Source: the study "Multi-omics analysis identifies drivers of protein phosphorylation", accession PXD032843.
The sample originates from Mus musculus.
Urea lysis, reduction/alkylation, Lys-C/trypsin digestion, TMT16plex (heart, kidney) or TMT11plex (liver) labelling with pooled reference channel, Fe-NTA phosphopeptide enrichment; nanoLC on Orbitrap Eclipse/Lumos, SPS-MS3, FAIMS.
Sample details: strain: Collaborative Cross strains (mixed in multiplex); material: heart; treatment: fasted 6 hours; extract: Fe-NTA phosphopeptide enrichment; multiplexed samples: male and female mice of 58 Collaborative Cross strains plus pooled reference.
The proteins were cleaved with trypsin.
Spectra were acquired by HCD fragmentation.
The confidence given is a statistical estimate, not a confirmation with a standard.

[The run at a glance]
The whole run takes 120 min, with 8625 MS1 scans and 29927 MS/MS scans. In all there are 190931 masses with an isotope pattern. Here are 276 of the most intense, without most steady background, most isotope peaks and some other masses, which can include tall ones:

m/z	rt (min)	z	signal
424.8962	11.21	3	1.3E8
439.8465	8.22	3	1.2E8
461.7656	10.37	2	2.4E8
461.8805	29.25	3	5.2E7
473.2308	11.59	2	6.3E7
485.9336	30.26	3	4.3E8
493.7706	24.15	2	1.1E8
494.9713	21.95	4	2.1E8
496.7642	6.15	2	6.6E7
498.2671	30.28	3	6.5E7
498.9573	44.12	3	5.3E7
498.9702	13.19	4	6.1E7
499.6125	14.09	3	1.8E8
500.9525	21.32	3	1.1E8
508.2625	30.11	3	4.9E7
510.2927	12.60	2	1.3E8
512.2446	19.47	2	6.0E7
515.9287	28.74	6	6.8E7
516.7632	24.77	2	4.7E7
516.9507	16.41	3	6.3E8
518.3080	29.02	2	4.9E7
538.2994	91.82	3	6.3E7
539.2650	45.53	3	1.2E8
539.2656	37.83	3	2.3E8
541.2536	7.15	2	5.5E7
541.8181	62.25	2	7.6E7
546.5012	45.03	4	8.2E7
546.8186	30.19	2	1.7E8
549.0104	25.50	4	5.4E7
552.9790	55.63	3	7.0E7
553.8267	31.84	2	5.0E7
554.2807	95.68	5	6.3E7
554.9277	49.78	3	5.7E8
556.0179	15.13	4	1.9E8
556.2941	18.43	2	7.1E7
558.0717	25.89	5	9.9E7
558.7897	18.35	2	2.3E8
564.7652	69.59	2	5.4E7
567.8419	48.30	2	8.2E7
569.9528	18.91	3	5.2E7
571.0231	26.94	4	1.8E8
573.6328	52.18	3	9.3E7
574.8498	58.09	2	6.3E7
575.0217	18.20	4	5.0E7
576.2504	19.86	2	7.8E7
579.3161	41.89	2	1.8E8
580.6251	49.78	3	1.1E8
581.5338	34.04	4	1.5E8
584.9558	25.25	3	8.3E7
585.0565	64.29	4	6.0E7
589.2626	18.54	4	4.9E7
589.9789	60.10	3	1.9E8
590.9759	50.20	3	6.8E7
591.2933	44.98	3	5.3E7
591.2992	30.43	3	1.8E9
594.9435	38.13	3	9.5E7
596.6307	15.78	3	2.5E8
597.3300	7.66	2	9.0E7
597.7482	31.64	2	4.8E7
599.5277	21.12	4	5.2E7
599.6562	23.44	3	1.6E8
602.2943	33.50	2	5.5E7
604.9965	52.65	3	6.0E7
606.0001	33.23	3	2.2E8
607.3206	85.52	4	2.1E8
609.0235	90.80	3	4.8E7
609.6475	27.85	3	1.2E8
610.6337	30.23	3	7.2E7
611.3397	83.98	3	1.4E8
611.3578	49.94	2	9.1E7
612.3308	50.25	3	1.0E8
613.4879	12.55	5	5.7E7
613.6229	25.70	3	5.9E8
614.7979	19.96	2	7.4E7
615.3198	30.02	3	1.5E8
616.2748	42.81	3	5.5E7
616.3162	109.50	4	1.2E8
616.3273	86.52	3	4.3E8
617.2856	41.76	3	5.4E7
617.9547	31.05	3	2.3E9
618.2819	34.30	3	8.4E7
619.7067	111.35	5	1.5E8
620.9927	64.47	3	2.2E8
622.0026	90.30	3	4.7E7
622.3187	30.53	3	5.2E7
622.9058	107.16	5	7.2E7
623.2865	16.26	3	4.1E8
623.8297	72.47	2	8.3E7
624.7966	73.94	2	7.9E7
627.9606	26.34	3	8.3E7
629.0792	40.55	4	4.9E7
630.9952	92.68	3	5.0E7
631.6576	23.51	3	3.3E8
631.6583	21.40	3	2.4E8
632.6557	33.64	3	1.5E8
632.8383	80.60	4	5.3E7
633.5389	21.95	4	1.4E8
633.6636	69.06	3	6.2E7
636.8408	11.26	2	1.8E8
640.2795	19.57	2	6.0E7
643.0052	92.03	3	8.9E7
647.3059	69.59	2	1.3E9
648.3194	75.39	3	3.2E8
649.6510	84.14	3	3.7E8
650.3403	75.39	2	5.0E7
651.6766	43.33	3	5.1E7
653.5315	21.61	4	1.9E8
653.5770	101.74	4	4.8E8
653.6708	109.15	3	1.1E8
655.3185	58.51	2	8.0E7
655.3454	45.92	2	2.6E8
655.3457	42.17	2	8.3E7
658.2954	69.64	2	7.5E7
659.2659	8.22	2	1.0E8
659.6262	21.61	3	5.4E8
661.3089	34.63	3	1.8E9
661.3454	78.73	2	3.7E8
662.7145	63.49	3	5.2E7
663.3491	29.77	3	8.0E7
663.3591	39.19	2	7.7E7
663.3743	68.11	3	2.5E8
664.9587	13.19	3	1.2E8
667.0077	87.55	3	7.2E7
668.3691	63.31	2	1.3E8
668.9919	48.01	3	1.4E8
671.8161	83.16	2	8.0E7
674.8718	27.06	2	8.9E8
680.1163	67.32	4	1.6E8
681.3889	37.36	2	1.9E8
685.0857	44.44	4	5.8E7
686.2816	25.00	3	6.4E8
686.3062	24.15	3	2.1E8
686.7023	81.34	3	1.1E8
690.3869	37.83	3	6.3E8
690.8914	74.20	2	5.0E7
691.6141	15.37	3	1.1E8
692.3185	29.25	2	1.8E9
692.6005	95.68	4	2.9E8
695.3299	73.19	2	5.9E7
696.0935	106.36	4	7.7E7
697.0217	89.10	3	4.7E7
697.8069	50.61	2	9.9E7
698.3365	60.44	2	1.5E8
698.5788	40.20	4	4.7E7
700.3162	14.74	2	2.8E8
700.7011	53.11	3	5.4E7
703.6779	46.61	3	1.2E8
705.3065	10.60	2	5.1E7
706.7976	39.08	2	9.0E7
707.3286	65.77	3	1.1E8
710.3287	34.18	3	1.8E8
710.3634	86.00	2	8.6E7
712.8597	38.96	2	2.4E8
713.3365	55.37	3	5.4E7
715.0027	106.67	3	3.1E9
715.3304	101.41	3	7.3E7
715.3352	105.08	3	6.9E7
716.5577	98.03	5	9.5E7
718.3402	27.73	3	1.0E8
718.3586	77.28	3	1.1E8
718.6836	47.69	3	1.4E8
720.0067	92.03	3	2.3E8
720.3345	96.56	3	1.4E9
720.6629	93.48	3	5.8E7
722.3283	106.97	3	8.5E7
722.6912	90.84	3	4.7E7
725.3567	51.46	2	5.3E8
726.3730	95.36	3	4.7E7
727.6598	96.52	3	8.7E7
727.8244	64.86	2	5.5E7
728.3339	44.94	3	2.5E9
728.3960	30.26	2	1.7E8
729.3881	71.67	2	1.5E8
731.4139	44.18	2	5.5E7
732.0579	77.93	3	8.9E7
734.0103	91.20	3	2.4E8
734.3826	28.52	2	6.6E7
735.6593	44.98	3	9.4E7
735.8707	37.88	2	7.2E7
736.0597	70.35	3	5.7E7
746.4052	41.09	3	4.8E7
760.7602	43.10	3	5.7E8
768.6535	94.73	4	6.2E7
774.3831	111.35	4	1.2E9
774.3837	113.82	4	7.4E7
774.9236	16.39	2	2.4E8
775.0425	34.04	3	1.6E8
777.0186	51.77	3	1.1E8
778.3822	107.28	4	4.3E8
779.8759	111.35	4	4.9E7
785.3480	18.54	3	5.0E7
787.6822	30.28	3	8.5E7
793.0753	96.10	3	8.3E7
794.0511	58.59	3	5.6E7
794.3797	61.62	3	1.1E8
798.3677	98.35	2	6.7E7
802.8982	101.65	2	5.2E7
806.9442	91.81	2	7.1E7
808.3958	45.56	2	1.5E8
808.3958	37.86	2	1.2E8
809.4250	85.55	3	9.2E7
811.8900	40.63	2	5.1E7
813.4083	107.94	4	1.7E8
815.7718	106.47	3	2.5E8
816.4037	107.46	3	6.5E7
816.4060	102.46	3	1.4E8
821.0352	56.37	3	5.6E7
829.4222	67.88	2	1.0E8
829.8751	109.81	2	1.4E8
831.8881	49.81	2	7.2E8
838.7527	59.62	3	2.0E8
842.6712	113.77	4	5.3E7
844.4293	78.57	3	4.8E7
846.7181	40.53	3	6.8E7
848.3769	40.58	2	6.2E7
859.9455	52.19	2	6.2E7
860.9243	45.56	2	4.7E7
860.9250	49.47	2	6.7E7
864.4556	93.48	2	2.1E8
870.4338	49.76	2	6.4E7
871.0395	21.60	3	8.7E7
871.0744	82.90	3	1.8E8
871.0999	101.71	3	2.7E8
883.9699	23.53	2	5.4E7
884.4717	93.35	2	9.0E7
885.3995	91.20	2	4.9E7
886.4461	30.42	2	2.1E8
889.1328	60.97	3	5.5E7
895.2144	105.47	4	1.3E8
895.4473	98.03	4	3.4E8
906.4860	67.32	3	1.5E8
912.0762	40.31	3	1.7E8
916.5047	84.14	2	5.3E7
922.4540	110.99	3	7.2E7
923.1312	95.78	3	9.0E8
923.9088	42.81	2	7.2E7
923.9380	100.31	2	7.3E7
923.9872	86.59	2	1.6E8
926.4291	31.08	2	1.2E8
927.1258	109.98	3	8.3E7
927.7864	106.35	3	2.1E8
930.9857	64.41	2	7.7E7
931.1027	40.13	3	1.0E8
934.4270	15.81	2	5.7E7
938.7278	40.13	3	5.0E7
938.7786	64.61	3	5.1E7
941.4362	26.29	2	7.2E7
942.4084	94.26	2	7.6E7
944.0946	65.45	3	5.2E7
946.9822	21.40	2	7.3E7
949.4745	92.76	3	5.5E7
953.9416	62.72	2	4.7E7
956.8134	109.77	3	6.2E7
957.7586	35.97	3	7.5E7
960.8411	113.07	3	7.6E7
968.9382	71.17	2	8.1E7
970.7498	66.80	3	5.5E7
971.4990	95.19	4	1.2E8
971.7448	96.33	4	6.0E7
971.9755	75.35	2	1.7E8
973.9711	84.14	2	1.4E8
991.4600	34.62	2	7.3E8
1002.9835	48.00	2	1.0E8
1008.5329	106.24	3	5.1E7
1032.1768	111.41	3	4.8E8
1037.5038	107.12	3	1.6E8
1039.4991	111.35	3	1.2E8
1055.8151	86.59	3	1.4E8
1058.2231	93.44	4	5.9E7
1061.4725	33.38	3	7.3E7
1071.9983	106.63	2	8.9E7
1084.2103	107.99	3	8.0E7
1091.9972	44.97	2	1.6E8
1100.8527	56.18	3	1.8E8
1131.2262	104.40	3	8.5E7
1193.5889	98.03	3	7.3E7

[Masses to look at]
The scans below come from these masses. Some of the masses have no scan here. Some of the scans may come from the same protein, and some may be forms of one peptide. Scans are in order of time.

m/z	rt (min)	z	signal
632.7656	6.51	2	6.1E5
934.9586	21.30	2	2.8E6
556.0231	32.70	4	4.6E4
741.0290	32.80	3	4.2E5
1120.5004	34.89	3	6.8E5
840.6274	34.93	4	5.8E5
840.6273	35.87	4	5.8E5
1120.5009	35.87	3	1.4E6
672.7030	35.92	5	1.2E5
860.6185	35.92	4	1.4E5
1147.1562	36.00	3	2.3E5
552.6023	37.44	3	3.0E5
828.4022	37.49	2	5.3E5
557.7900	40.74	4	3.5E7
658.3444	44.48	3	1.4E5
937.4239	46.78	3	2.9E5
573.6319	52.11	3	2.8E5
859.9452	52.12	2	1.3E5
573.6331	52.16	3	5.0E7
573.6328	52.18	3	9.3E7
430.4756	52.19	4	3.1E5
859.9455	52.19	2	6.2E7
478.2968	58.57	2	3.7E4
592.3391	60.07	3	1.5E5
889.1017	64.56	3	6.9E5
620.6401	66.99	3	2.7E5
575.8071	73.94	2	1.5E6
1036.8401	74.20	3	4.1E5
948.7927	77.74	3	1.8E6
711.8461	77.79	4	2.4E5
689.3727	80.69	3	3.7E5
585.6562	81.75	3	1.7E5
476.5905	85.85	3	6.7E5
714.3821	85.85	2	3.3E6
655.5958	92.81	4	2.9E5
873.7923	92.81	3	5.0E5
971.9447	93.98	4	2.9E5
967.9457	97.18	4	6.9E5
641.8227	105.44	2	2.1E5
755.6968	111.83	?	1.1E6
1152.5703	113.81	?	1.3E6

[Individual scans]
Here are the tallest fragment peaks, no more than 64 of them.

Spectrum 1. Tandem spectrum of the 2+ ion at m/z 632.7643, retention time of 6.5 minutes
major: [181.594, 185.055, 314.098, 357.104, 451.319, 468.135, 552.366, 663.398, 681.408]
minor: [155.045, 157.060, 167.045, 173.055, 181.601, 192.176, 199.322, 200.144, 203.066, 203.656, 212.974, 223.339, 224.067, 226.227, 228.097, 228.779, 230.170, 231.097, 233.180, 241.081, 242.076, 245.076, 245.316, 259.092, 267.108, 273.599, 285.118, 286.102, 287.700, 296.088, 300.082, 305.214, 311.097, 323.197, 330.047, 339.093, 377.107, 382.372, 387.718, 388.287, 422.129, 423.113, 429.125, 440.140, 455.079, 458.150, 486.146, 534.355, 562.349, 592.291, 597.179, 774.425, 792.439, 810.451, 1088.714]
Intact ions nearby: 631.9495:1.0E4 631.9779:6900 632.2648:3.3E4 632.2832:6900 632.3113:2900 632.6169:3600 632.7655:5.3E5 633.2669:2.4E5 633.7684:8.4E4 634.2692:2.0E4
Annotation: no assignments
Plausible peptides: no peptide assigned

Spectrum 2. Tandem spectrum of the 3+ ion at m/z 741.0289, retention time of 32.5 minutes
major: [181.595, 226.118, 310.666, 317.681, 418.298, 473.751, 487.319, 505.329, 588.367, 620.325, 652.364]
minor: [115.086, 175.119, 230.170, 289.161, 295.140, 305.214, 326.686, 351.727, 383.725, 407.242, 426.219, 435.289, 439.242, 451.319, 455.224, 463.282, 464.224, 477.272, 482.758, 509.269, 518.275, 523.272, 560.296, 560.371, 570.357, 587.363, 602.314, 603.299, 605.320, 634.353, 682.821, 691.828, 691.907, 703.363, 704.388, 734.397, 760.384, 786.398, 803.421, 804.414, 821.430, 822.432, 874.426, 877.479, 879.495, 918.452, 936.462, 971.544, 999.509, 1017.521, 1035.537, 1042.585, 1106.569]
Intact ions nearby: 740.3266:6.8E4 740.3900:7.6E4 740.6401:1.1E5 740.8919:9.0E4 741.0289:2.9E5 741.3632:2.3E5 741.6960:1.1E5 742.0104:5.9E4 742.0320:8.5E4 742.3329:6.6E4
Annotation:
- y1+, 175.119
- internal-PQ, 226.118
- y2+, 289.161
- tag ion, 305.214
- y5++, 310.666
- b1+, 418.298
- y3+, 426.219
- internal-PQSAA, 455.224
- b2-H2O+, 487.319
- b2+, 505.329
- y4+, 523.272
- b3-CH4SO+, 588.367
- y5-NH3+, 603.299
- y5+, 620.325
- b3-H2O+, 634.353
- b3+, 652.364
- y6-H3PO4+, 703.363
- y7-H3PO4+, 804.414
- b5+, 877.479
- y8-H3PO4+, 918.452
- b7-CH4SO+, 971.544
- b7+, 1035.537
- b8-CH4SO+, 1042.585
Plausible peptides:
- [+304.2071]-LSM[+15.9949]PQSAAVNTT[+79.9663]PPHNR [very likely, 90%]
- [+304.2071]-LSM[+15.9949]PQS[+79.9663]AAVNTTPPHNR [long shot, 10%]
The fragments leave the site open.
From: Ral GTPase-activating protein subunit beta (Ralgapb, Q8BQZ4)

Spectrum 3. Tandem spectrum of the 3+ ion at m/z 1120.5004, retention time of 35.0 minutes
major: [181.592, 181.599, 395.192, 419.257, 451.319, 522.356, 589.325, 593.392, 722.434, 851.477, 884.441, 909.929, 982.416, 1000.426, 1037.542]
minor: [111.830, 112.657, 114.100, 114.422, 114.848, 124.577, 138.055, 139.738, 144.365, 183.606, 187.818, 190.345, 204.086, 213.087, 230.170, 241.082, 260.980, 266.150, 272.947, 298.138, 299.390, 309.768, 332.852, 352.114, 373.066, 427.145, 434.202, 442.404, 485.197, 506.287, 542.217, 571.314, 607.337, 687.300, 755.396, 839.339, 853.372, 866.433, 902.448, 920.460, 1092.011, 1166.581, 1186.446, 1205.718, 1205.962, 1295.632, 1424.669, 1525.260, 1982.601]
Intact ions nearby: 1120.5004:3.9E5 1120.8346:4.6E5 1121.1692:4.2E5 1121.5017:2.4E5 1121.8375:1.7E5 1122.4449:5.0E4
Annotation:
- internal-PD, 213.087
- internal-PPA, 266.150
- internal-PAE, 298.138
- internal-PPAE, 395.192
- b1+, 419.257
- y1+, 451.319
- internal-PDSGQ, 485.197
- b2+, 506.287
- y2+, 522.356
- internal-PDSGQG, 542.217
- b3-H3PO4+, 589.325
- y3+, 593.392
- b3+, 687.300
- y4+, 722.434
- y5+, 851.477
- b5-H2O+, 853.372
- b6-H3PO4+, 902.448
- y14++, 909.929
- b6-H2O+, 982.416
- b6+, 1000.426
- y7+, 1037.542
- y8+, 1166.581
- y9+, 1295.632
- y10+, 1424.669
Plausible peptides:
- [+304.2071]-NST[+79.9663]PSEPDSGQGPPAEEEEGEEEAAK[+304.2071] [very likely, 90%]
From: Hepatoma-derived growth factor (Hdgf, P51859)

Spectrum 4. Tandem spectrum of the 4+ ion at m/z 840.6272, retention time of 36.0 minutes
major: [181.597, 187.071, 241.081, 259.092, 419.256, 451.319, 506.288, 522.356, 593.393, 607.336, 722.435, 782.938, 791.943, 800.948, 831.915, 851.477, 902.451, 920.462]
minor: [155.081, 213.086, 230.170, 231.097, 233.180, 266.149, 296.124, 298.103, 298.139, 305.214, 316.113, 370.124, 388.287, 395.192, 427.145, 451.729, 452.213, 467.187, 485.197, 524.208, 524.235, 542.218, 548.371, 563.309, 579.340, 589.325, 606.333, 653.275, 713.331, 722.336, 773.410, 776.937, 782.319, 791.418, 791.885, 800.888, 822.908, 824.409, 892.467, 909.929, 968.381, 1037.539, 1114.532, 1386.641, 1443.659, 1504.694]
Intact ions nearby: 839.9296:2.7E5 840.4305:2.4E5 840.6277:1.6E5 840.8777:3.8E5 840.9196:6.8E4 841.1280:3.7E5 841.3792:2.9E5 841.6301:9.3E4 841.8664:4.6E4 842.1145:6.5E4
Same neutral mass as scan 3, at another charge. A modification may sit on another residue here, which would move the fragments between the two sites. The peaks in common include that scan's b2+, y1+, y2+, y3+, y4+, y5+, y7+ and y14++.
Annotation:
- internal-GP, 155.081
- internal-EG, 187.071
- internal-PD, 213.086
- internal-EE-CO, 231.097
- internal-EE-H2O, 241.081
- internal-EE, 259.092
- internal-PPA, 266.149
- internal-EEG-H2O, 298.103
- internal-PAE, 298.139
- tag ion, 305.214
- internal-EEG, 316.113
- internal-PPAE, 395.192
- b1+, 419.256
- y1+, 451.319
- b2+, 506.288
- y2+, 522.356
- internal-PPAEE, 524.235
- a3+, 579.340
- b3-H2O+, 589.325
- y3+, 593.393
- b3+, 607.336
- internal-PPAEEE, 653.275
- y4+, 722.435
- b5-H2O+, 773.410
- b5+, 791.418
- y5+, 851.477
- a6+, 892.467
- b6-H2O+, 902.451
- y14++, 909.929
- b6+, 920.462
- y7+, 1037.539
- b8-H2O+, 1114.532
- b11-H3PO4+, 1386.641
- b12-H3PO4+, 1443.659
Plausible peptides:
- [+304.2071]-NSTPSEPDS[+79.9663]GQGPPAEEEEGEEEAAK[+304.2071] [very likely, 90%]
- [+304.2071]-NSTPS[+79.9663]EPDSGQGPPAEEEEGEEEAAK[+304.2071] [long shot, 5%]
The fragments leave the site open.
From: Hepatoma-derived growth factor (Hdgf, P51859)

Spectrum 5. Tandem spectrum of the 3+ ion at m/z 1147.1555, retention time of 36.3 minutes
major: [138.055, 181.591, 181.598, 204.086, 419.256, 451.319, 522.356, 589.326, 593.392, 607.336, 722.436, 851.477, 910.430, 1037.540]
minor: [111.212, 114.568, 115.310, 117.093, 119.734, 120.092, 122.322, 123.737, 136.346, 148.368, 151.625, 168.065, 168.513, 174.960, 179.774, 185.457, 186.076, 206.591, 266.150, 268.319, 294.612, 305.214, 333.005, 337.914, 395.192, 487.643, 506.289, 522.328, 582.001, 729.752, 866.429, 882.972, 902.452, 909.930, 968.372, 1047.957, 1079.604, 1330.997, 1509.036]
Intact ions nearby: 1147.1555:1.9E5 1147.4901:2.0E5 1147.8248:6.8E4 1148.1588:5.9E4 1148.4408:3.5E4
Compared with scan 4, the neutral mass is about 79.96 Da heavier. The peaks in common include scan 4's b3+, y1+, y2+, y3+, y4+, y5+, y7+ and y14++.
Annotation:
- internal-PPA, 266.150
- tag ion, 305.214
- internal-PPAE, 395.192
- b1+, 419.256
- y1+, 451.319
- b2+, 506.289
- y2+, 522.356
- b3-H2O+, 589.326
- y3+, 593.392
- b3+, 607.336
- y4+, 722.436
- y5+, 851.477
- b6-H3PO4+, 902.452
- y14++, 909.930
- y14++ 13C, 910.430
- y7+, 1037.540
Plausible peptides:
- [+304.2071]-NSTPS[+79.9663]EPDS[+79.9663]GQGPPAEEEEGEEEAAK[+304.2071] [very likely, 85%]
From: Hepatoma-derived growth factor (Hdgf, P51859)

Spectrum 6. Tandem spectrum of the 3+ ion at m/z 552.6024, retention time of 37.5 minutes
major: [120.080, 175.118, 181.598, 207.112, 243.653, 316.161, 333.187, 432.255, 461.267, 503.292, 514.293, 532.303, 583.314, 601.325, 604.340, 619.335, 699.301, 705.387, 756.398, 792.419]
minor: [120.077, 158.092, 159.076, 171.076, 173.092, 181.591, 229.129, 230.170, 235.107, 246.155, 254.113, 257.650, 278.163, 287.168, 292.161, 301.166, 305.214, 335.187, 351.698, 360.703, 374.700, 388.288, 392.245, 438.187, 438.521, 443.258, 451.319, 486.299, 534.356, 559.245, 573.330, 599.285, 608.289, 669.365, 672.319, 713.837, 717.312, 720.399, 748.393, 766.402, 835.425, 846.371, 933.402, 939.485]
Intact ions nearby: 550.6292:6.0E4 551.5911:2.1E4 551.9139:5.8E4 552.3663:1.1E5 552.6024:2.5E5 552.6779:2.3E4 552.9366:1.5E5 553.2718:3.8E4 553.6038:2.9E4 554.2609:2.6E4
Annotation:
- imm(F), 120.080
- y1-NH3+, 158.092
- internal-AS, 159.076
- internal-TA, 173.092
- y1+, 175.118
- internal-SF-CO, 207.112
- y2-NH3+, 229.129
- internal-SF, 235.107
- y2+, 246.155
- tag ion, 305.214
- y3-NH3+, 316.161
- y3+, 333.187
- b1+, 392.245
- y4+, 432.255
- b2-H3PO4+, 461.267
- y5+, 503.292
- b3-H3PO4+, 532.303
- b2+, 559.245
- y6+, 604.340
- b4-H3PO4+, 619.335
- b4-H2O+, 699.301
- y7+, 705.387
- b4+, 717.312
- b5-H3PO4+, 766.402
- y8+, 792.419
- b5-H2O+, 846.371
- b6-H2O+, 933.402
- y9+, 939.485
Plausible peptides:
- [+304.2071]-SS[+79.9663]ASFSTTAVSAR [very likely, 95%]
From: Syntaxin-binding protein 1 (Stxbp1, O08599)

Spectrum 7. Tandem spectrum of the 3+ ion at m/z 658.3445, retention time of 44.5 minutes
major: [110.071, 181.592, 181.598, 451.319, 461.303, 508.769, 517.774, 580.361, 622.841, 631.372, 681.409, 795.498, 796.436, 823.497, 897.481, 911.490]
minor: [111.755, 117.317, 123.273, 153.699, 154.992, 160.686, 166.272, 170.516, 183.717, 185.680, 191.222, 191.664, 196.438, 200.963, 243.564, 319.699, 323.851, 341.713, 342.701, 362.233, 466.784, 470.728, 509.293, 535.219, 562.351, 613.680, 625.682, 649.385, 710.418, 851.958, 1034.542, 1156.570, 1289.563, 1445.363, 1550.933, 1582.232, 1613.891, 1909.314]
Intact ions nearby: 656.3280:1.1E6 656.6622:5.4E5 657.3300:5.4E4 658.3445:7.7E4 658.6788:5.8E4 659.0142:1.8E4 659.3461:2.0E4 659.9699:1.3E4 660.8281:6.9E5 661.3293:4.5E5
Annotation:
- imm(H), 110.071
- b1+, 362.233
- y1+, 451.319
- b2+, 461.303
- y6-H2O++, 508.769
- y6++, 517.774
- b3+, 562.351
- y2+, 580.361
- y8++, 622.841
- precursor-H3PO4+++, 625.682
- b4-H3PO4+, 631.372
- y3+, 681.409
- y4+, 796.436
- y5+, 897.481
- y6+, 1034.542
Plausible peptides:
- [+304.2071]-GVTS[+79.9663]PLHTDTEK[+304.2071] [very likely, 95%]
From: NHS-like protein 2 (Nhsl2, B1AXH1)

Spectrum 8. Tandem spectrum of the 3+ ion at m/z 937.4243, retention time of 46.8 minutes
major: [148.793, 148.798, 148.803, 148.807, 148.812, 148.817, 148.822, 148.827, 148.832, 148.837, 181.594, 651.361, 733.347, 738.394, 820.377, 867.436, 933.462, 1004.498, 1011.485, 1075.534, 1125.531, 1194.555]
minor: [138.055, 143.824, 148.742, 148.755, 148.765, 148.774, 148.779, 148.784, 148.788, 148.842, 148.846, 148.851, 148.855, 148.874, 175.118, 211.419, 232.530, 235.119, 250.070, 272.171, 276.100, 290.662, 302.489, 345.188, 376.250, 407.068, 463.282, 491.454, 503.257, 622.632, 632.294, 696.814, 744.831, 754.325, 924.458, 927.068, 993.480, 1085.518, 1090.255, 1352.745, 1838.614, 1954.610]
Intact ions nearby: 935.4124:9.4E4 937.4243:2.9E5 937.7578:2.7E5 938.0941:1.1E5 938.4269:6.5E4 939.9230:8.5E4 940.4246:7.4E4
Annotation:
- y1+, 175.118
- b1+, 376.250
- b2+, 463.282
- y4+, 503.257
- y5+, 632.294
- b4+, 651.361
- y6+, 733.347
- b5+, 738.394
- y7+, 820.377
- b6+, 867.436
- b7+, 924.458
- y8+, 933.462
- b8-H2O+, 993.480
- y9+, 1004.498
- b8+, 1011.485
- y10+, 1075.534
- b9+, 1125.531
- b10-H3PO4+, 1194.555
Plausible peptides:
- [+304.2071]-ASTSSEGSNS[+79.9663]TDNIAALSTEQEAR [likely, 75%]
- [+304.2071]-ASTSSEGSNST[+79.9663]DNIAALSTEQEAR [long shot, 25%]
The fragments leave the site open.
From: NHS-like protein 2 (Nhsl2, B1AXH1)

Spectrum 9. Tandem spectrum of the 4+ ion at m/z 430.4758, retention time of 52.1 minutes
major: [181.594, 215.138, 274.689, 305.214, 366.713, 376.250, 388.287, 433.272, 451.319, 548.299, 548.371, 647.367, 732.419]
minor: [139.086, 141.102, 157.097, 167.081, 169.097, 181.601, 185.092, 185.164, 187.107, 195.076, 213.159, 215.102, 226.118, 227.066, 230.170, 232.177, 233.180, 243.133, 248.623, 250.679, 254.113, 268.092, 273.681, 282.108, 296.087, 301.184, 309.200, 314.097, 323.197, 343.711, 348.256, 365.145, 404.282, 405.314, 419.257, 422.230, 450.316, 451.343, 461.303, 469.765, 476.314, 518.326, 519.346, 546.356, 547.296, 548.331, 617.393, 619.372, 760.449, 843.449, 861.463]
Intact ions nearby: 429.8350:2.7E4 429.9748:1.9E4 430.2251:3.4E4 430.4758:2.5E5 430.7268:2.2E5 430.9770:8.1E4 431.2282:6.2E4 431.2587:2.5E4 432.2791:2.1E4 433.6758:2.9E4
Annotation:
- internal-VL-CO, 185.164
- internal-DV-CO, 187.107
- internal-VL, 213.159
- internal-DV, 215.102
- internal-LE-CO, 215.138
- internal-LE, 243.133
- y2++, 274.689
- tag ion, 305.214
- y3-H3PO4++, 309.200
- a1+, 348.256
- y4-H3PO4++, 366.713
- b1+, 376.250
- b2+, 433.272
- y1+, 451.319
- b3+, 548.299
- y2+, 548.371
- y3-H3PO4+, 617.393
- a4+, 619.372
- b4+, 647.367
- y4-H3PO4+, 732.419
- b5+, 760.449
- y5-H3PO4+, 861.463
Plausible peptides:
- [+304.2071]-AGDVLEDS[+79.9663]PK[+304.2071] [near certain, 99%]
From: Hepatoma-derived growth factor (Hdgf, P51859)

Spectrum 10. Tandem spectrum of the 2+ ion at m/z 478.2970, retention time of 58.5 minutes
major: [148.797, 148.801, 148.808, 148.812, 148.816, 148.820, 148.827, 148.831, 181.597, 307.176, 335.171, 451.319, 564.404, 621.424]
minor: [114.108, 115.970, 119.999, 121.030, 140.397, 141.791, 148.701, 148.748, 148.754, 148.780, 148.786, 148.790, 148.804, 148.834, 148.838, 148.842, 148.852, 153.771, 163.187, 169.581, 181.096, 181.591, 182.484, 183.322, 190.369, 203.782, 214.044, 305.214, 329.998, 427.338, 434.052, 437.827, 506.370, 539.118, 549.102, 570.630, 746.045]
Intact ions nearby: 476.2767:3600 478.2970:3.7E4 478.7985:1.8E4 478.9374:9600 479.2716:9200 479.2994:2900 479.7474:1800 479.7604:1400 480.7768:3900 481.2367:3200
Annotation: no assignments
Plausible peptides: unknown

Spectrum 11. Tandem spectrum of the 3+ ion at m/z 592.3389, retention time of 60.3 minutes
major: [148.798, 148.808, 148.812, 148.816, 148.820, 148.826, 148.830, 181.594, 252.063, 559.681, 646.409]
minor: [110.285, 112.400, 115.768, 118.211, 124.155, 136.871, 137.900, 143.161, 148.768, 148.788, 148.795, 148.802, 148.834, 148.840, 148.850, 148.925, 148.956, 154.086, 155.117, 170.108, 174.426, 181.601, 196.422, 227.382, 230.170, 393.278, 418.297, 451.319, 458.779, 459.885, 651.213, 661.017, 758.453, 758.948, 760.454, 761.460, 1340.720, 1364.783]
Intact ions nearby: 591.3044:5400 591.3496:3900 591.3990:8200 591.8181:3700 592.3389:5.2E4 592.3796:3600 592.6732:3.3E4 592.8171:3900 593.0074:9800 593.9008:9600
Annotation:
- b1+, 418.297
- y1+, 451.319
- b5++, 458.779
- precursor-H3PO4+++, 559.681
- b3+, 646.409
- b4+, 760.454
Plausible peptides:
- [+304.2071]-ILDNRIS[+79.9663]QK[+304.2071] [very likely, 90%]
From: Mannose-6-phosphate isomerase (Mpi, Q924M7)

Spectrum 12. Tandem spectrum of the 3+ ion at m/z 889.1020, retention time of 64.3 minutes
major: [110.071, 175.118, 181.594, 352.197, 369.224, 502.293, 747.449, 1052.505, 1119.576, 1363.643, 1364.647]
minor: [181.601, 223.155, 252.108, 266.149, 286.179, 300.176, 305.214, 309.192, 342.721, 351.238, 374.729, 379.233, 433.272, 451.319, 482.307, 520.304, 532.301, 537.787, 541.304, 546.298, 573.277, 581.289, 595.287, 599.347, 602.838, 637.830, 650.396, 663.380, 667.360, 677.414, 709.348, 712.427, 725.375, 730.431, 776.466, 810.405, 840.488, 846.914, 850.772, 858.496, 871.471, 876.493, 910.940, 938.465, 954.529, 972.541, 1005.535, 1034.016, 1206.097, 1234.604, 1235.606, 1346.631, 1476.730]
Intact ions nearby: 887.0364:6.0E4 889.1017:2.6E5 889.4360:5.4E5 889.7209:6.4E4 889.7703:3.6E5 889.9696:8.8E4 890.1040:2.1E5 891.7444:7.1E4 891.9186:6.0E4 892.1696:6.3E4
Annotation:
- imm(H), 110.071
- y1+, 175.118
- internal-NH, 252.108
- internal-PPA, 266.149
- tag ion, 305.214
- y3-NH3+, 352.197
- y3+, 369.224
- internal-PPAL, 379.233
- b1+, 433.272
- y4+, 482.307
- b2-H3PO4+, 502.293
- b7-H3PO4++, 546.298
- b7++, 595.287
- b3-H3PO4+, 599.347
- b8-H3PO4++, 602.838
- y6+, 650.396
- b9-H3PO4++, 667.360
- b4-H3PO4+, 712.427
- y7+, 747.449
- b4+, 810.405
- b5-H3PO4+, 840.488
- y8+, 876.493
- b13-H3PO4++, 910.940
- b5+, 938.465
- b6-H3PO4+, 954.529
- y9+, 1005.535
- b6+, 1052.505
- y10+, 1119.576
- y11+, 1234.604
- y11+ 13C, 1235.606
- y12+, 1363.643
- y12+ 13C, 1364.647
- y13+, 1476.730
Plausible peptides:
- [+304.2071]-QS[+79.9663]PLQNHLEDNEEPPALPPR [near certain, 99%]
From: Hematopoietic lineage cell-specific protein (Hcls1, P49710)

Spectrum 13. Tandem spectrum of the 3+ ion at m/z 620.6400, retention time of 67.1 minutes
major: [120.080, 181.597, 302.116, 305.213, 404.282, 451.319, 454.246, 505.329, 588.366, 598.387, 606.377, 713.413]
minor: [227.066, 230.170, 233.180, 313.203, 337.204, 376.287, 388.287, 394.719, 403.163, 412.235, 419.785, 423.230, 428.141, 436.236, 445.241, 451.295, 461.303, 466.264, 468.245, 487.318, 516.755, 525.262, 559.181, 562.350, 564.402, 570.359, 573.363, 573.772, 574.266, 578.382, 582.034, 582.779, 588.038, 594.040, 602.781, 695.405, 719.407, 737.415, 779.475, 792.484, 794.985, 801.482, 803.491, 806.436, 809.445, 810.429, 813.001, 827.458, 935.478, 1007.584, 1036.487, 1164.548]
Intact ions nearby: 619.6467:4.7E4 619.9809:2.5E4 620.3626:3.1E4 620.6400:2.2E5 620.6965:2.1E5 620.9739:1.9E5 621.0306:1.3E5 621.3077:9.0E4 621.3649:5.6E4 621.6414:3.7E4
Annotation:
- imm(F), 120.080
- tag ion, 305.213
- a1+, 376.287
- b1+, 404.282
- y1+, 451.319
- b2-H2O+, 487.318
- b2+, 505.329
- a3+, 578.382
- b3-H2O+, 588.366
- y2+, 598.387
- b3+, 606.377
- y3-H2O+, 695.405
- y3+, 713.413
- b4-H2O+, 719.407
- b4+, 737.415
- b5-H3PO4+, 806.436
- y4-H2O+, 809.445
- y4-NH3+, 810.429
- y4+, 827.458
- b6-H3PO4+, 935.478
- b8-H3PO4+, 1164.548
Plausible peptides:
- [+304.2071]-VTTMS[+79.9663]ENDFK[+304.2071] [near certain, 99%]
From: Junctional adhesion molecule B (Jam2, Q9JI59)

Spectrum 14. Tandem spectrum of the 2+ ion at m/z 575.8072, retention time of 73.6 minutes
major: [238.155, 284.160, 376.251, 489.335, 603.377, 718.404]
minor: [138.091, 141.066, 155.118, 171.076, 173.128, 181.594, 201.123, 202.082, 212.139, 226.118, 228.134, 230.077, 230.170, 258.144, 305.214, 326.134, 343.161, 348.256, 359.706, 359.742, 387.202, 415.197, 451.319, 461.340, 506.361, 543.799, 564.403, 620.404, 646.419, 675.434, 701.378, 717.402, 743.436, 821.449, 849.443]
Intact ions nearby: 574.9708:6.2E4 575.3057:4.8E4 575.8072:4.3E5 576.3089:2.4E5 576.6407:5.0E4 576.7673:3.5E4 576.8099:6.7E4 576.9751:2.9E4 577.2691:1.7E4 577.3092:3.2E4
Annotation: no assignments
Plausible peptides: no reliable match

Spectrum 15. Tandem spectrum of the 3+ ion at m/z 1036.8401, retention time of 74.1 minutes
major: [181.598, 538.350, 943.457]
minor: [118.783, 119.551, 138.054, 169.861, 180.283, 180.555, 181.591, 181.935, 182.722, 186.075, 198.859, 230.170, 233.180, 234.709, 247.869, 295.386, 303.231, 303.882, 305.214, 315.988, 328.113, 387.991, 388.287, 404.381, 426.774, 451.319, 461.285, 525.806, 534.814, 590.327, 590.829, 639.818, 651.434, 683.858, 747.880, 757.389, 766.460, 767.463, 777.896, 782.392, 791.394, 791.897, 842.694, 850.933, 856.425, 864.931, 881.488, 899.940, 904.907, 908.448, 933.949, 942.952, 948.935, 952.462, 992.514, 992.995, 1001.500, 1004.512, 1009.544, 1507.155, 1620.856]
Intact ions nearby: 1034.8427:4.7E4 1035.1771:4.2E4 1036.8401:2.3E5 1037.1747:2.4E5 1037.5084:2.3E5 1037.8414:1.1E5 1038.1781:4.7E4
Annotation:
- tag ion, 305.214
- b2++, 426.774
- y1+, 451.319
- b3-H3PO4++, 461.285
- b4-H3PO4++, 525.806
- y2+, 538.350
- b5-H3PO4++, 590.327
- b5-H3PO4++ 13C, 590.829
- y3+, 651.434
- b8-H3PO4++, 747.880
- y4+, 766.460
- y4+ 13C, 767.463
- b9-H3PO4++, 791.394
- b9-H3PO4++ 13C, 791.897
- b10-H3PO4++, 864.931
- y5+, 881.488
- b10-H2O++, 904.907
- b11-H3PO4++, 908.448
- y6-NH3+, 992.514
- b13-H3PO4++, 1001.500
- y6+, 1009.544
Plausible peptides:
- [+304.2071]-K[+304.2071]DS[+79.9663]EEGEESFSSVQDDLSK[+304.2071] [near certain, 99%]
From: Replication factor C subunit 1 (Rfc1, P35601)

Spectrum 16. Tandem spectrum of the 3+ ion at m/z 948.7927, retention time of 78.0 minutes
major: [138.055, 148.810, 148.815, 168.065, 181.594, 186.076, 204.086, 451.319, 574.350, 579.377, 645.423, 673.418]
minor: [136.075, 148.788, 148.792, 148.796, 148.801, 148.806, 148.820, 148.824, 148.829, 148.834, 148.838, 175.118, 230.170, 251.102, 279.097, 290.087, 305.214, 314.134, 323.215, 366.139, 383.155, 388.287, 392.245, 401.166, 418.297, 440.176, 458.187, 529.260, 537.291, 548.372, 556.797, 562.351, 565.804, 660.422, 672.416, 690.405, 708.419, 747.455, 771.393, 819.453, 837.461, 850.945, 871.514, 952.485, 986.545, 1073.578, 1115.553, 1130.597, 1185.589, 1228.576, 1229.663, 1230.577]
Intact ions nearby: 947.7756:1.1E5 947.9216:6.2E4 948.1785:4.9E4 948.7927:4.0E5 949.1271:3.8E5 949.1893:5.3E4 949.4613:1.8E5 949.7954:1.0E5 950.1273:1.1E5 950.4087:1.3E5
Annotation:
- imm(Y), 136.075
- tag ion, 305.214
- internal-PTD, 314.134
- b1+, 392.245
- internal-PTDS, 401.166
- y1+, 451.319
- internal-PTDSG, 458.187
- y2-NH3+, 562.351
- b3-H3PO4+, 574.350
- y2+, 579.377
- b4-H3PO4+, 673.418
- y3-H2O+, 690.405
- y3+, 708.419
- b4+, 771.393
- y4-H2O+, 819.453
- y4+, 837.461
- b6-H3PO4+, 871.514
- y5+, 952.485
- b7-H3PO4+, 986.545
- b8-H3PO4+, 1073.578
- y6+, 1115.553
- b9-H3PO4+, 1130.597
- b9+, 1228.576
- b10-H3PO4+, 1229.663
- y7+, 1230.577
Plausible peptides:
- [+304.2071]-SLS[+79.9663]VPTDSGVTSVDYDEEQK[+304.2071] [near certain, 99%]
From: NHS-like protein 2 (Nhsl2, B1AXH1)

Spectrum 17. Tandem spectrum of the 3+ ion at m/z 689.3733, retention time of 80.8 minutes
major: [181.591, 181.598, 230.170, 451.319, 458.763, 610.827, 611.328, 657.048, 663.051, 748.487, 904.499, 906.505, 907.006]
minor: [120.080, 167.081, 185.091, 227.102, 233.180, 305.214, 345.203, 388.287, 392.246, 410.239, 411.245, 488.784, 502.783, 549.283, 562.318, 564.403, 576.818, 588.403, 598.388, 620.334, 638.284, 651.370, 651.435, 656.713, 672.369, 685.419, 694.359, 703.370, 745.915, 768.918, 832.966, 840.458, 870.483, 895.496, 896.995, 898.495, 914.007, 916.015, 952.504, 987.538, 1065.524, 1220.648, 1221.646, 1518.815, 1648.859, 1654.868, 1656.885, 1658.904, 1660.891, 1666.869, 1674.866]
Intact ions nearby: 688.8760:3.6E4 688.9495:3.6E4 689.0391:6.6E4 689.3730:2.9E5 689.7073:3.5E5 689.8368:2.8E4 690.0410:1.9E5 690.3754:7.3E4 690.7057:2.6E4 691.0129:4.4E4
Annotation:
- imm(F), 120.080
- tag ion, 305.214
- b3++, 345.203
- y1+, 451.319
- b6++, 502.783
- y2+, 564.403
- b8-H3PO4++, 610.827
- b8-H3PO4++ 13C, 611.328
- y3+, 651.435
- precursor-H3PO4+++, 656.713
- b3-NH3+, 672.369
- y4+, 748.487
- b5-NH3+, 840.458
- b6-NH3+, 987.538
- b8-H3PO4+, 1220.648
Plausible peptides:
- [+304.2071]-NNRPAFFS[+79.9663]PSLK[+304.2071] [very likely, 90%]
From: Uncharacterized protein KIAA0930 homolog (Q3UE31)

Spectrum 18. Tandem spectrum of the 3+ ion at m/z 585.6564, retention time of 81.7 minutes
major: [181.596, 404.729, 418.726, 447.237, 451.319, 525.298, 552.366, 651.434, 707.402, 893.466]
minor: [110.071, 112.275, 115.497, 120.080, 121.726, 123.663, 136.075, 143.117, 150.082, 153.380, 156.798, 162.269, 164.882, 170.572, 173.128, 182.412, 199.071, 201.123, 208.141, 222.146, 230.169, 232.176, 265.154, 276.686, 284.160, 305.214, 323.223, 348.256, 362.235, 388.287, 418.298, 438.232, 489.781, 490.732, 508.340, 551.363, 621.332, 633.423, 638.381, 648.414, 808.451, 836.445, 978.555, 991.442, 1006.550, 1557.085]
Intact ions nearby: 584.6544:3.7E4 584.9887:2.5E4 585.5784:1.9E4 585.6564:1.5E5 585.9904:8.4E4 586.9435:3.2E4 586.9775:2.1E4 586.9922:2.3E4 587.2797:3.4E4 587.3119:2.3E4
Annotation:
- imm(Y), 136.075
- internal-VT-CO, 173.128
- internal-VT, 201.123
- y2++, 276.686
- tag ion, 305.214
- b1+, 362.235
- y1+, 451.319
- b2+, 525.298
- y2+, 552.366
- y3-H2O+, 633.423
- b3+, 638.381
- y3+, 651.434
- b4-H3PO4+, 707.402
- b5-H3PO4+, 836.445
- b6-H3PO4+, 893.466
- b6+, 991.442
- b7-H3PO4+, 1006.550
Plausible peptides:
- [+304.2071]-GYLS[+79.9663]EGLVTK[+304.2071] [near certain, 99%]
From: Mitogen-activated protein kinase 4 (Mapk4, Q6P5G0)

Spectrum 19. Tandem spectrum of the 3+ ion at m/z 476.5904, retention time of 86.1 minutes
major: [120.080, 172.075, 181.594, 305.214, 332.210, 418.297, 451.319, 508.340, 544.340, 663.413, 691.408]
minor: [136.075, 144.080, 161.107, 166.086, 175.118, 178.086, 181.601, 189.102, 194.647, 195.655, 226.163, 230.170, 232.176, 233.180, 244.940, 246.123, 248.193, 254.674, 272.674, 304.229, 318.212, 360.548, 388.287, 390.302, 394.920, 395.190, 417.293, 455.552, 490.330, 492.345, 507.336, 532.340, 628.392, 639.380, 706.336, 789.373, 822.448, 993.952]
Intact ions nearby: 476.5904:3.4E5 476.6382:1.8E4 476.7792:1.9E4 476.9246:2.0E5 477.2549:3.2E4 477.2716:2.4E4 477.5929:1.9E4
Annotation:
- imm(F), 120.080
- y1++, 226.163
- y2++, 254.674
- tag ion, 305.214
- a1+, 390.302
- b1+, 418.297
- y1+, 451.319
- y2-H2O+, 490.330
- y2+, 508.340
- b3-H3PO4+, 544.340
- y3+, 639.380
- b4-H3PO4+, 691.408
- b5-H3PO4+, 822.448
Plausible peptides:
- [+304.2071]-IGS[+79.9663]FMGK[+304.2071] [near certain, 98%]
From: Uroplakin-3b (Upk3b, Q80YF6)

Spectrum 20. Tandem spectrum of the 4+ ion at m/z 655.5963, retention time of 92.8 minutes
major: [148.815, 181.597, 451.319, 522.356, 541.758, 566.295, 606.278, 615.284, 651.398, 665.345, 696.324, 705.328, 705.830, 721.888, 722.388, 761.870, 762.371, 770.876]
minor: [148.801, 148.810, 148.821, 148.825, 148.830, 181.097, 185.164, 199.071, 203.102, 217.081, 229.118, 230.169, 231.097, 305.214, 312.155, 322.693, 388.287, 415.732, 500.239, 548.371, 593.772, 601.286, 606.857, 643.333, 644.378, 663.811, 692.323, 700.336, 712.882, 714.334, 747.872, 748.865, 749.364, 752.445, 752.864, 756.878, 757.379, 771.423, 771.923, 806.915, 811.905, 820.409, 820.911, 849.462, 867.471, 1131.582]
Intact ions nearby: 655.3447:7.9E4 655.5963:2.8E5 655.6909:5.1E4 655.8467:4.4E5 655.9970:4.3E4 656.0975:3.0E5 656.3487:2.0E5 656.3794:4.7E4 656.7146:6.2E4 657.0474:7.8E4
Annotation:
- internal-DT-H2O, 199.071
- internal-TE-CO, 203.102
- internal-DT, 217.081
- internal-LD, 229.118
- internal-TE, 231.097
- tag ion, 305.214
- b3-H3PO4++, 322.693
- b4-H3PO4++, 415.732
- y1+, 451.319
- b5++, 500.239
- y2+, 522.356
- b6-H2O++, 541.758
- b7-H3PO4++, 566.295
- b7-H2O++, 606.278
- b7++, 615.284
- b3-H3PO4+, 644.378
- y3+, 651.398
- b8++, 663.811
- b9-H3PO4++, 665.345
- b9-H2O++, 705.328
- b9-H2O++ 13C, 705.830
- b9++, 714.334
- b10-H3PO4++, 721.888
- b10-H3PO4++ 13C, 722.388
- y4+, 752.445
- b10-H2O++, 761.870
- b10-H2O++ 13C, 762.371
- b10++, 770.876
- b11-H3PO4++, 771.423
- b11-H3PO4++ 13C, 771.923
- b11++, 820.409
- b11++ 13C, 820.911
- y5-H2O+, 849.462
- y5+, 867.471
- b7-H3PO4+, 1131.582
Plausible peptides:
- [+304.2071]-RNS[+79.9663]WATEPTLVLDTEAK[+304.2071] [near certain, 99%]
From: Apolipoprotein B receptor (Apobr, Q8VBT6)

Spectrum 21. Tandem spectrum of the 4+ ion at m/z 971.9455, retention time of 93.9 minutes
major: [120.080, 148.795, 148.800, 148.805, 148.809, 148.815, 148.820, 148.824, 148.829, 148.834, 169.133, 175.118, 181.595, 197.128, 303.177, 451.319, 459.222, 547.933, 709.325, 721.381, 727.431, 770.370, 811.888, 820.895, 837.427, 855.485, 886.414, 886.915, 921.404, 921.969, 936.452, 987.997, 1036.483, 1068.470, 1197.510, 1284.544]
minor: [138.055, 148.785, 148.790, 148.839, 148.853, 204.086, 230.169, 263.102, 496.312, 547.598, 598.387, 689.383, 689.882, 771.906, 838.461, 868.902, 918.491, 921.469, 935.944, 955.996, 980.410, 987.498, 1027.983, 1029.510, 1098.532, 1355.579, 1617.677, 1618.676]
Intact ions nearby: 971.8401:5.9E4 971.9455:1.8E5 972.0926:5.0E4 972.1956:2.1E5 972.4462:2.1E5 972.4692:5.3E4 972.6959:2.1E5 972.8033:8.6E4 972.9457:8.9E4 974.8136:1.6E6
Annotation:
- imm(F), 120.080
- y1+, 175.118
- y3+, 303.177
- internal-PVFD, 459.222
- b4-H3PO4++, 496.312
- y6+, 709.325
- b8-H3PO4++, 721.381
- b8++, 770.370
- b9-H3PO4++, 771.906
- b9-H2O++, 811.888
- b9++, 820.895
- b10-H3PO4++, 837.427
- b10++, 886.414
- b10++ 13C, 886.915
- y8+, 921.404
- b11++, 935.944
- b11++ 13C, 936.452
- b13-H3PO4++, 987.498
- b13-H3PO4++ 13C, 987.997
- b13++, 1036.483
- y9+, 1068.470
- y10+, 1197.510
- y11+, 1284.544
- y12+, 1355.579
- y14+, 1617.677
- y14+ 13C, 1618.676
Plausible peptides:
- [+304.2071]-K[+304.2071]GS[+79.9663]QM[+15.9949]STDTMVSNPVFDASEFPDNYEAGR [likely, 80%]
- [+304.2071]-K[+304.2071]GSQM[+15.9949]S[+79.9663]TDTMVSNPVFDASEFPDNYEAGR [long shot, 15%]
The fragments leave the site open.
From: Ral GTPase-activating protein subunit beta (Ralgapb, Q8BQZ4)

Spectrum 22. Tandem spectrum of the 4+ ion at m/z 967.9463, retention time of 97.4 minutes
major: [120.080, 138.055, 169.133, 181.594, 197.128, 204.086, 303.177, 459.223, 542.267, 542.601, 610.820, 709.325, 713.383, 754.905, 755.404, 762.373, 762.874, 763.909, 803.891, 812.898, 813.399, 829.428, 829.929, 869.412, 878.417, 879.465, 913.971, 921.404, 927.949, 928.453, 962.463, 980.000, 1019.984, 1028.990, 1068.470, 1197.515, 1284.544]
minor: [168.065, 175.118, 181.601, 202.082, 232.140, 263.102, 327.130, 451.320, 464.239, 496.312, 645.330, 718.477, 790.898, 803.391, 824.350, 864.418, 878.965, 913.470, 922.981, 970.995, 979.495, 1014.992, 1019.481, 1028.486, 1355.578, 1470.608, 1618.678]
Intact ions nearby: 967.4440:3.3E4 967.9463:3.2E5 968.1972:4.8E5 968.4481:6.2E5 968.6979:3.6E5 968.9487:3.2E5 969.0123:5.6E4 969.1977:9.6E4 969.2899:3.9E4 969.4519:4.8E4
Annotation:
- imm(F), 120.080
- internal-PV-CO, 169.133
- y1+, 175.118
- internal-PV, 197.128
- internal-SN, 202.082
- y2+, 232.140
- internal-FD, 263.102
- y3+, 303.177
- internal-PDN, 327.130
- internal-PVFD, 459.223
- b4-H3PO4++, 496.312
- b5++, 610.820
- b6-H2O++, 645.330
- y6+, 709.325
- b8-H3PO4++, 713.383
- b8++, 762.373
- b8++ 13C, 762.874
- b9-H3PO4++, 763.909
- b9-H2O++, 803.891
- b9++, 812.898
- b9++ 13C, 813.399
- y7+, 824.350
- b10-H3PO4++, 829.428
- b10-H3PO4++ 13C, 829.929
- b10-H2O++, 869.412
- b10++, 878.417
- b11-H3PO4++, 878.965
- b11-H3PO4++ 13C, 879.465
- y8+, 921.404
- b11++, 927.949
- b11++ 13C, 928.453
- b12-H2O++, 962.463
- b13-H3PO4++, 979.495
- b13-H3PO4++ 13C, 980.000
- b13-H2O++, 1019.481
- b13-NH3++, 1019.984
- b13++, 1028.486
- b13++ 13C, 1028.990
- y9+, 1068.470
- y10+, 1197.515
- y11+, 1284.544
- y12+, 1355.578
- y13+, 1470.608
Plausible peptides:
- [+304.2071]-K[+304.2071]GS[+79.9663]QMSTDTMVSNPVFDASEFPDNYEAGR [near certain, 98%]
From: Ral GTPase-activating protein subunit beta (Ralgapb, Q8BQZ4)

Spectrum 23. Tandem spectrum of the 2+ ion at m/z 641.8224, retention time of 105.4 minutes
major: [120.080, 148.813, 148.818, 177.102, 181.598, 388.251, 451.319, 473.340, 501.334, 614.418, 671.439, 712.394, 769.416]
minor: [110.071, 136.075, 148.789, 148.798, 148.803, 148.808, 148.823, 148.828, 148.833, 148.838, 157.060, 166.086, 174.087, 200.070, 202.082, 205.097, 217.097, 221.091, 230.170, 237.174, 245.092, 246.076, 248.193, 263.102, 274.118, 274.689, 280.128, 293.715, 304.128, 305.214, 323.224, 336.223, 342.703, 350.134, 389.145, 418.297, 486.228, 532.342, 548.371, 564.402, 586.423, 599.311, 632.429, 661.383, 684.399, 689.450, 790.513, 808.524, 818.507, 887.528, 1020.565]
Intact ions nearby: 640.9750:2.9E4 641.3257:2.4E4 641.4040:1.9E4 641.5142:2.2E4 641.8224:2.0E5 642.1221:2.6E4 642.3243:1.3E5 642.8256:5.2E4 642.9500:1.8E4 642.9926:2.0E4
Annotation:
- imm(F), 120.080
- y1+, 166.086
- internal-SN-CO, 174.087
- internal-GF-CO, 177.102
- internal-SN, 202.082
- internal-GF, 205.097
- y2-NH3+, 263.102
- y2+, 280.128
- tag ion, 305.214
- y3-NH3+, 350.134
- b1+, 486.228
- b2-H3PO4+, 501.334
- b2+, 599.311
- b3-H3PO4+, 614.418
- b4-H3PO4+, 671.439
- a3+, 684.399
- b3+, 712.394
- b4+, 769.416
- b5-H3PO4+, 818.507
Plausible peptides:
- [+304.2071]-T[+79.9663]IIGFSNF [near certain, 99%]
From: NHS-like protein 2 (Nhsl2, B1AXH1)

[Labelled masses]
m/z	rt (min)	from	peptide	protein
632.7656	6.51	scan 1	unlabelled	-
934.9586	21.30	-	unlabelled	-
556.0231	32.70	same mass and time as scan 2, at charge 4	[+304.2071]-LSM[+15.9949]PQSAAVNTT[+79.9663]PPHNR (site uncertain)	Ralgapb
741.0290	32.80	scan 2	[+304.2071]-LSM[+15.9949]PQSAAVNTT[+79.9663]PPHNR (site uncertain)	Ralgapb
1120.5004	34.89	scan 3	[+304.2071]-NST[+79.9663]PSEPDSGQGPPAEEEEGEEEAAK[+304.2071]	Hdgf
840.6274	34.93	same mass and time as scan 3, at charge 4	[+304.2071]-NST[+79.9663]PSEPDSGQGPPAEEEEGEEEAAK[+304.2071]	Hdgf
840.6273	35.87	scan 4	[+304.2071]-NSTPSEPDS[+79.9663]GQGPPAEEEEGEEEAAK[+304.2071] (site uncertain)	Hdgf
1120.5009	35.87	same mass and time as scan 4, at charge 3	[+304.2071]-NSTPSEPDS[+79.9663]GQGPPAEEEEGEEEAAK[+304.2071] (site uncertain)	Hdgf
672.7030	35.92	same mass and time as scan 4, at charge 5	[+304.2071]-NSTPSEPDS[+79.9663]GQGPPAEEEEGEEEAAK[+304.2071] (site uncertain)	Hdgf
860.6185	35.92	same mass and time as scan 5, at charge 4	[+304.2071]-NSTPS[+79.9663]EPDS[+79.9663]GQGPPAEEEEGEEEAAK[+304.2071]	Hdgf
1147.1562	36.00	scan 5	[+304.2071]-NSTPS[+79.9663]EPDS[+79.9663]GQGPPAEEEEGEEEAAK[+304.2071]	Hdgf
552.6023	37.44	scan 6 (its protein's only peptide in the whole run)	[+304.2071]-SS[+79.9663]ASFSTTAVSAR	Stxbp1 (rests on one peptide)
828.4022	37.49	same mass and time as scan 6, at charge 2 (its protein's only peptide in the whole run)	[+304.2071]-SS[+79.9663]ASFSTTAVSAR	Stxbp1 (rests on one peptide)
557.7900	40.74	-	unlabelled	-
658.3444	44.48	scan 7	[+304.2071]-GVTS[+79.9663]PLHTDTEK[+304.2071]	Nhsl2
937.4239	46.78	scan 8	[+304.2071]-ASTSSEGSNS[+79.9663]TDNIAALSTEQEAR (site uncertain)	Nhsl2
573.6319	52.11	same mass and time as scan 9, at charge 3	[+304.2071]-AGDVLEDS[+79.9663]PK[+304.2071]	Hdgf
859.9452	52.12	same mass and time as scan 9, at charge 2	[+304.2071]-AGDVLEDS[+79.9663]PK[+304.2071]	Hdgf
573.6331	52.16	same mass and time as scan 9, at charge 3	[+304.2071]-AGDVLEDS[+79.9663]PK[+304.2071]	Hdgf
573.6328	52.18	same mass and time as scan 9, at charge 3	[+304.2071]-AGDVLEDS[+79.9663]PK[+304.2071]	Hdgf
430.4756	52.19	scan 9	[+304.2071]-AGDVLEDS[+79.9663]PK[+304.2071]	Hdgf
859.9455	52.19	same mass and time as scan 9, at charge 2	[+304.2071]-AGDVLEDS[+79.9663]PK[+304.2071]	Hdgf
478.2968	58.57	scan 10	unlabelled	-
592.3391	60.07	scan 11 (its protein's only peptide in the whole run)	[+304.2071]-ILDNRIS[+79.9663]QK[+304.2071]	Mpi (rests on one peptide)
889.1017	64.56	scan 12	[+304.2071]-QS[+79.9663]PLQNHLEDNEEPPALPPR	Hcls1
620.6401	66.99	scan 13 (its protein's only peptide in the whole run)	[+304.2071]-VTTMS[+79.9663]ENDFK[+304.2071]	Jam2 (rests on one peptide)
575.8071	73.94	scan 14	unlabelled	-
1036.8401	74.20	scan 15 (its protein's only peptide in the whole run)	[+304.2071]-K[+304.2071]DS[+79.9663]EEGEESFSSVQDDLSK[+304.2071]	Rfc1 (rests on one peptide)
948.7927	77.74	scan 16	[+304.2071]-SLS[+79.9663]VPTDSGVTSVDYDEEQK[+304.2071]	Nhsl2
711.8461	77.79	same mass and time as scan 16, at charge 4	[+304.2071]-SLS[+79.9663]VPTDSGVTSVDYDEEQK[+304.2071]	Nhsl2
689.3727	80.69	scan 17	[+304.2071]-NNRPAFFS[+79.9663]PSLK[+304.2071]	Uncharacterized protein KIAA0930 homolog (Q3UE31)
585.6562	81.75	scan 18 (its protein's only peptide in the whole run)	[+304.2071]-GYLS[+79.9663]EGLVTK[+304.2071]	Mapk4 (rests on one peptide)
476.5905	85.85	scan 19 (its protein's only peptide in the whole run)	[+304.2071]-IGS[+79.9663]FMGK[+304.2071]	Upk3b (rests on one peptide)
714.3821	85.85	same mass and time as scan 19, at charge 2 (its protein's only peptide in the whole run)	[+304.2071]-IGS[+79.9663]FMGK[+304.2071]	Upk3b (rests on one peptide)
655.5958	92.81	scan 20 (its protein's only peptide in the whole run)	[+304.2071]-RNS[+79.9663]WATEPTLVLDTEAK[+304.2071]	Apobr (rests on one peptide)
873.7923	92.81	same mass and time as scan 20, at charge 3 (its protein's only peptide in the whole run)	[+304.2071]-RNS[+79.9663]WATEPTLVLDTEAK[+304.2071]	Apobr (rests on one peptide)
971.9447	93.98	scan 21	[+304.2071]-K[+304.2071]GS[+79.9663]QM[+15.9949]STDTMVSNPVFDASEFPDNYEAGR (site uncertain)	Ralgapb
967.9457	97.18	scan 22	[+304.2071]-K[+304.2071]GS[+79.9663]QMSTDTMVSNPVFDASEFPDNYEAGR	Ralgapb
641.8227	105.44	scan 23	[+304.2071]-T[+79.9663]IIGFSNF	Nhsl2
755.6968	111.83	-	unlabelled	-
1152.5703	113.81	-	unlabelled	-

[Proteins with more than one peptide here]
- Scans 2, 21 and 22: 2 peptides of Ral GTPase-activating protein subunit beta (Ralgapb, Q8BQZ4). These scans cover residues 368-384 and 497-525 of its 1484 residues.
- Scans 3, 4, 5 and 9: 2 peptides of Hepatoma-derived growth factor (Hdgf, P51859). These scans cover residues 158-167 and 198-223 of its 237 residues.
- Scans 7, 8, 16 and 23: 4 peptides of NHS-like protein 2 (Nhsl2, B1AXH1). These scans cover residues 284-291, 497-516, 526-549 and 1052-1063 of its 1219 residues.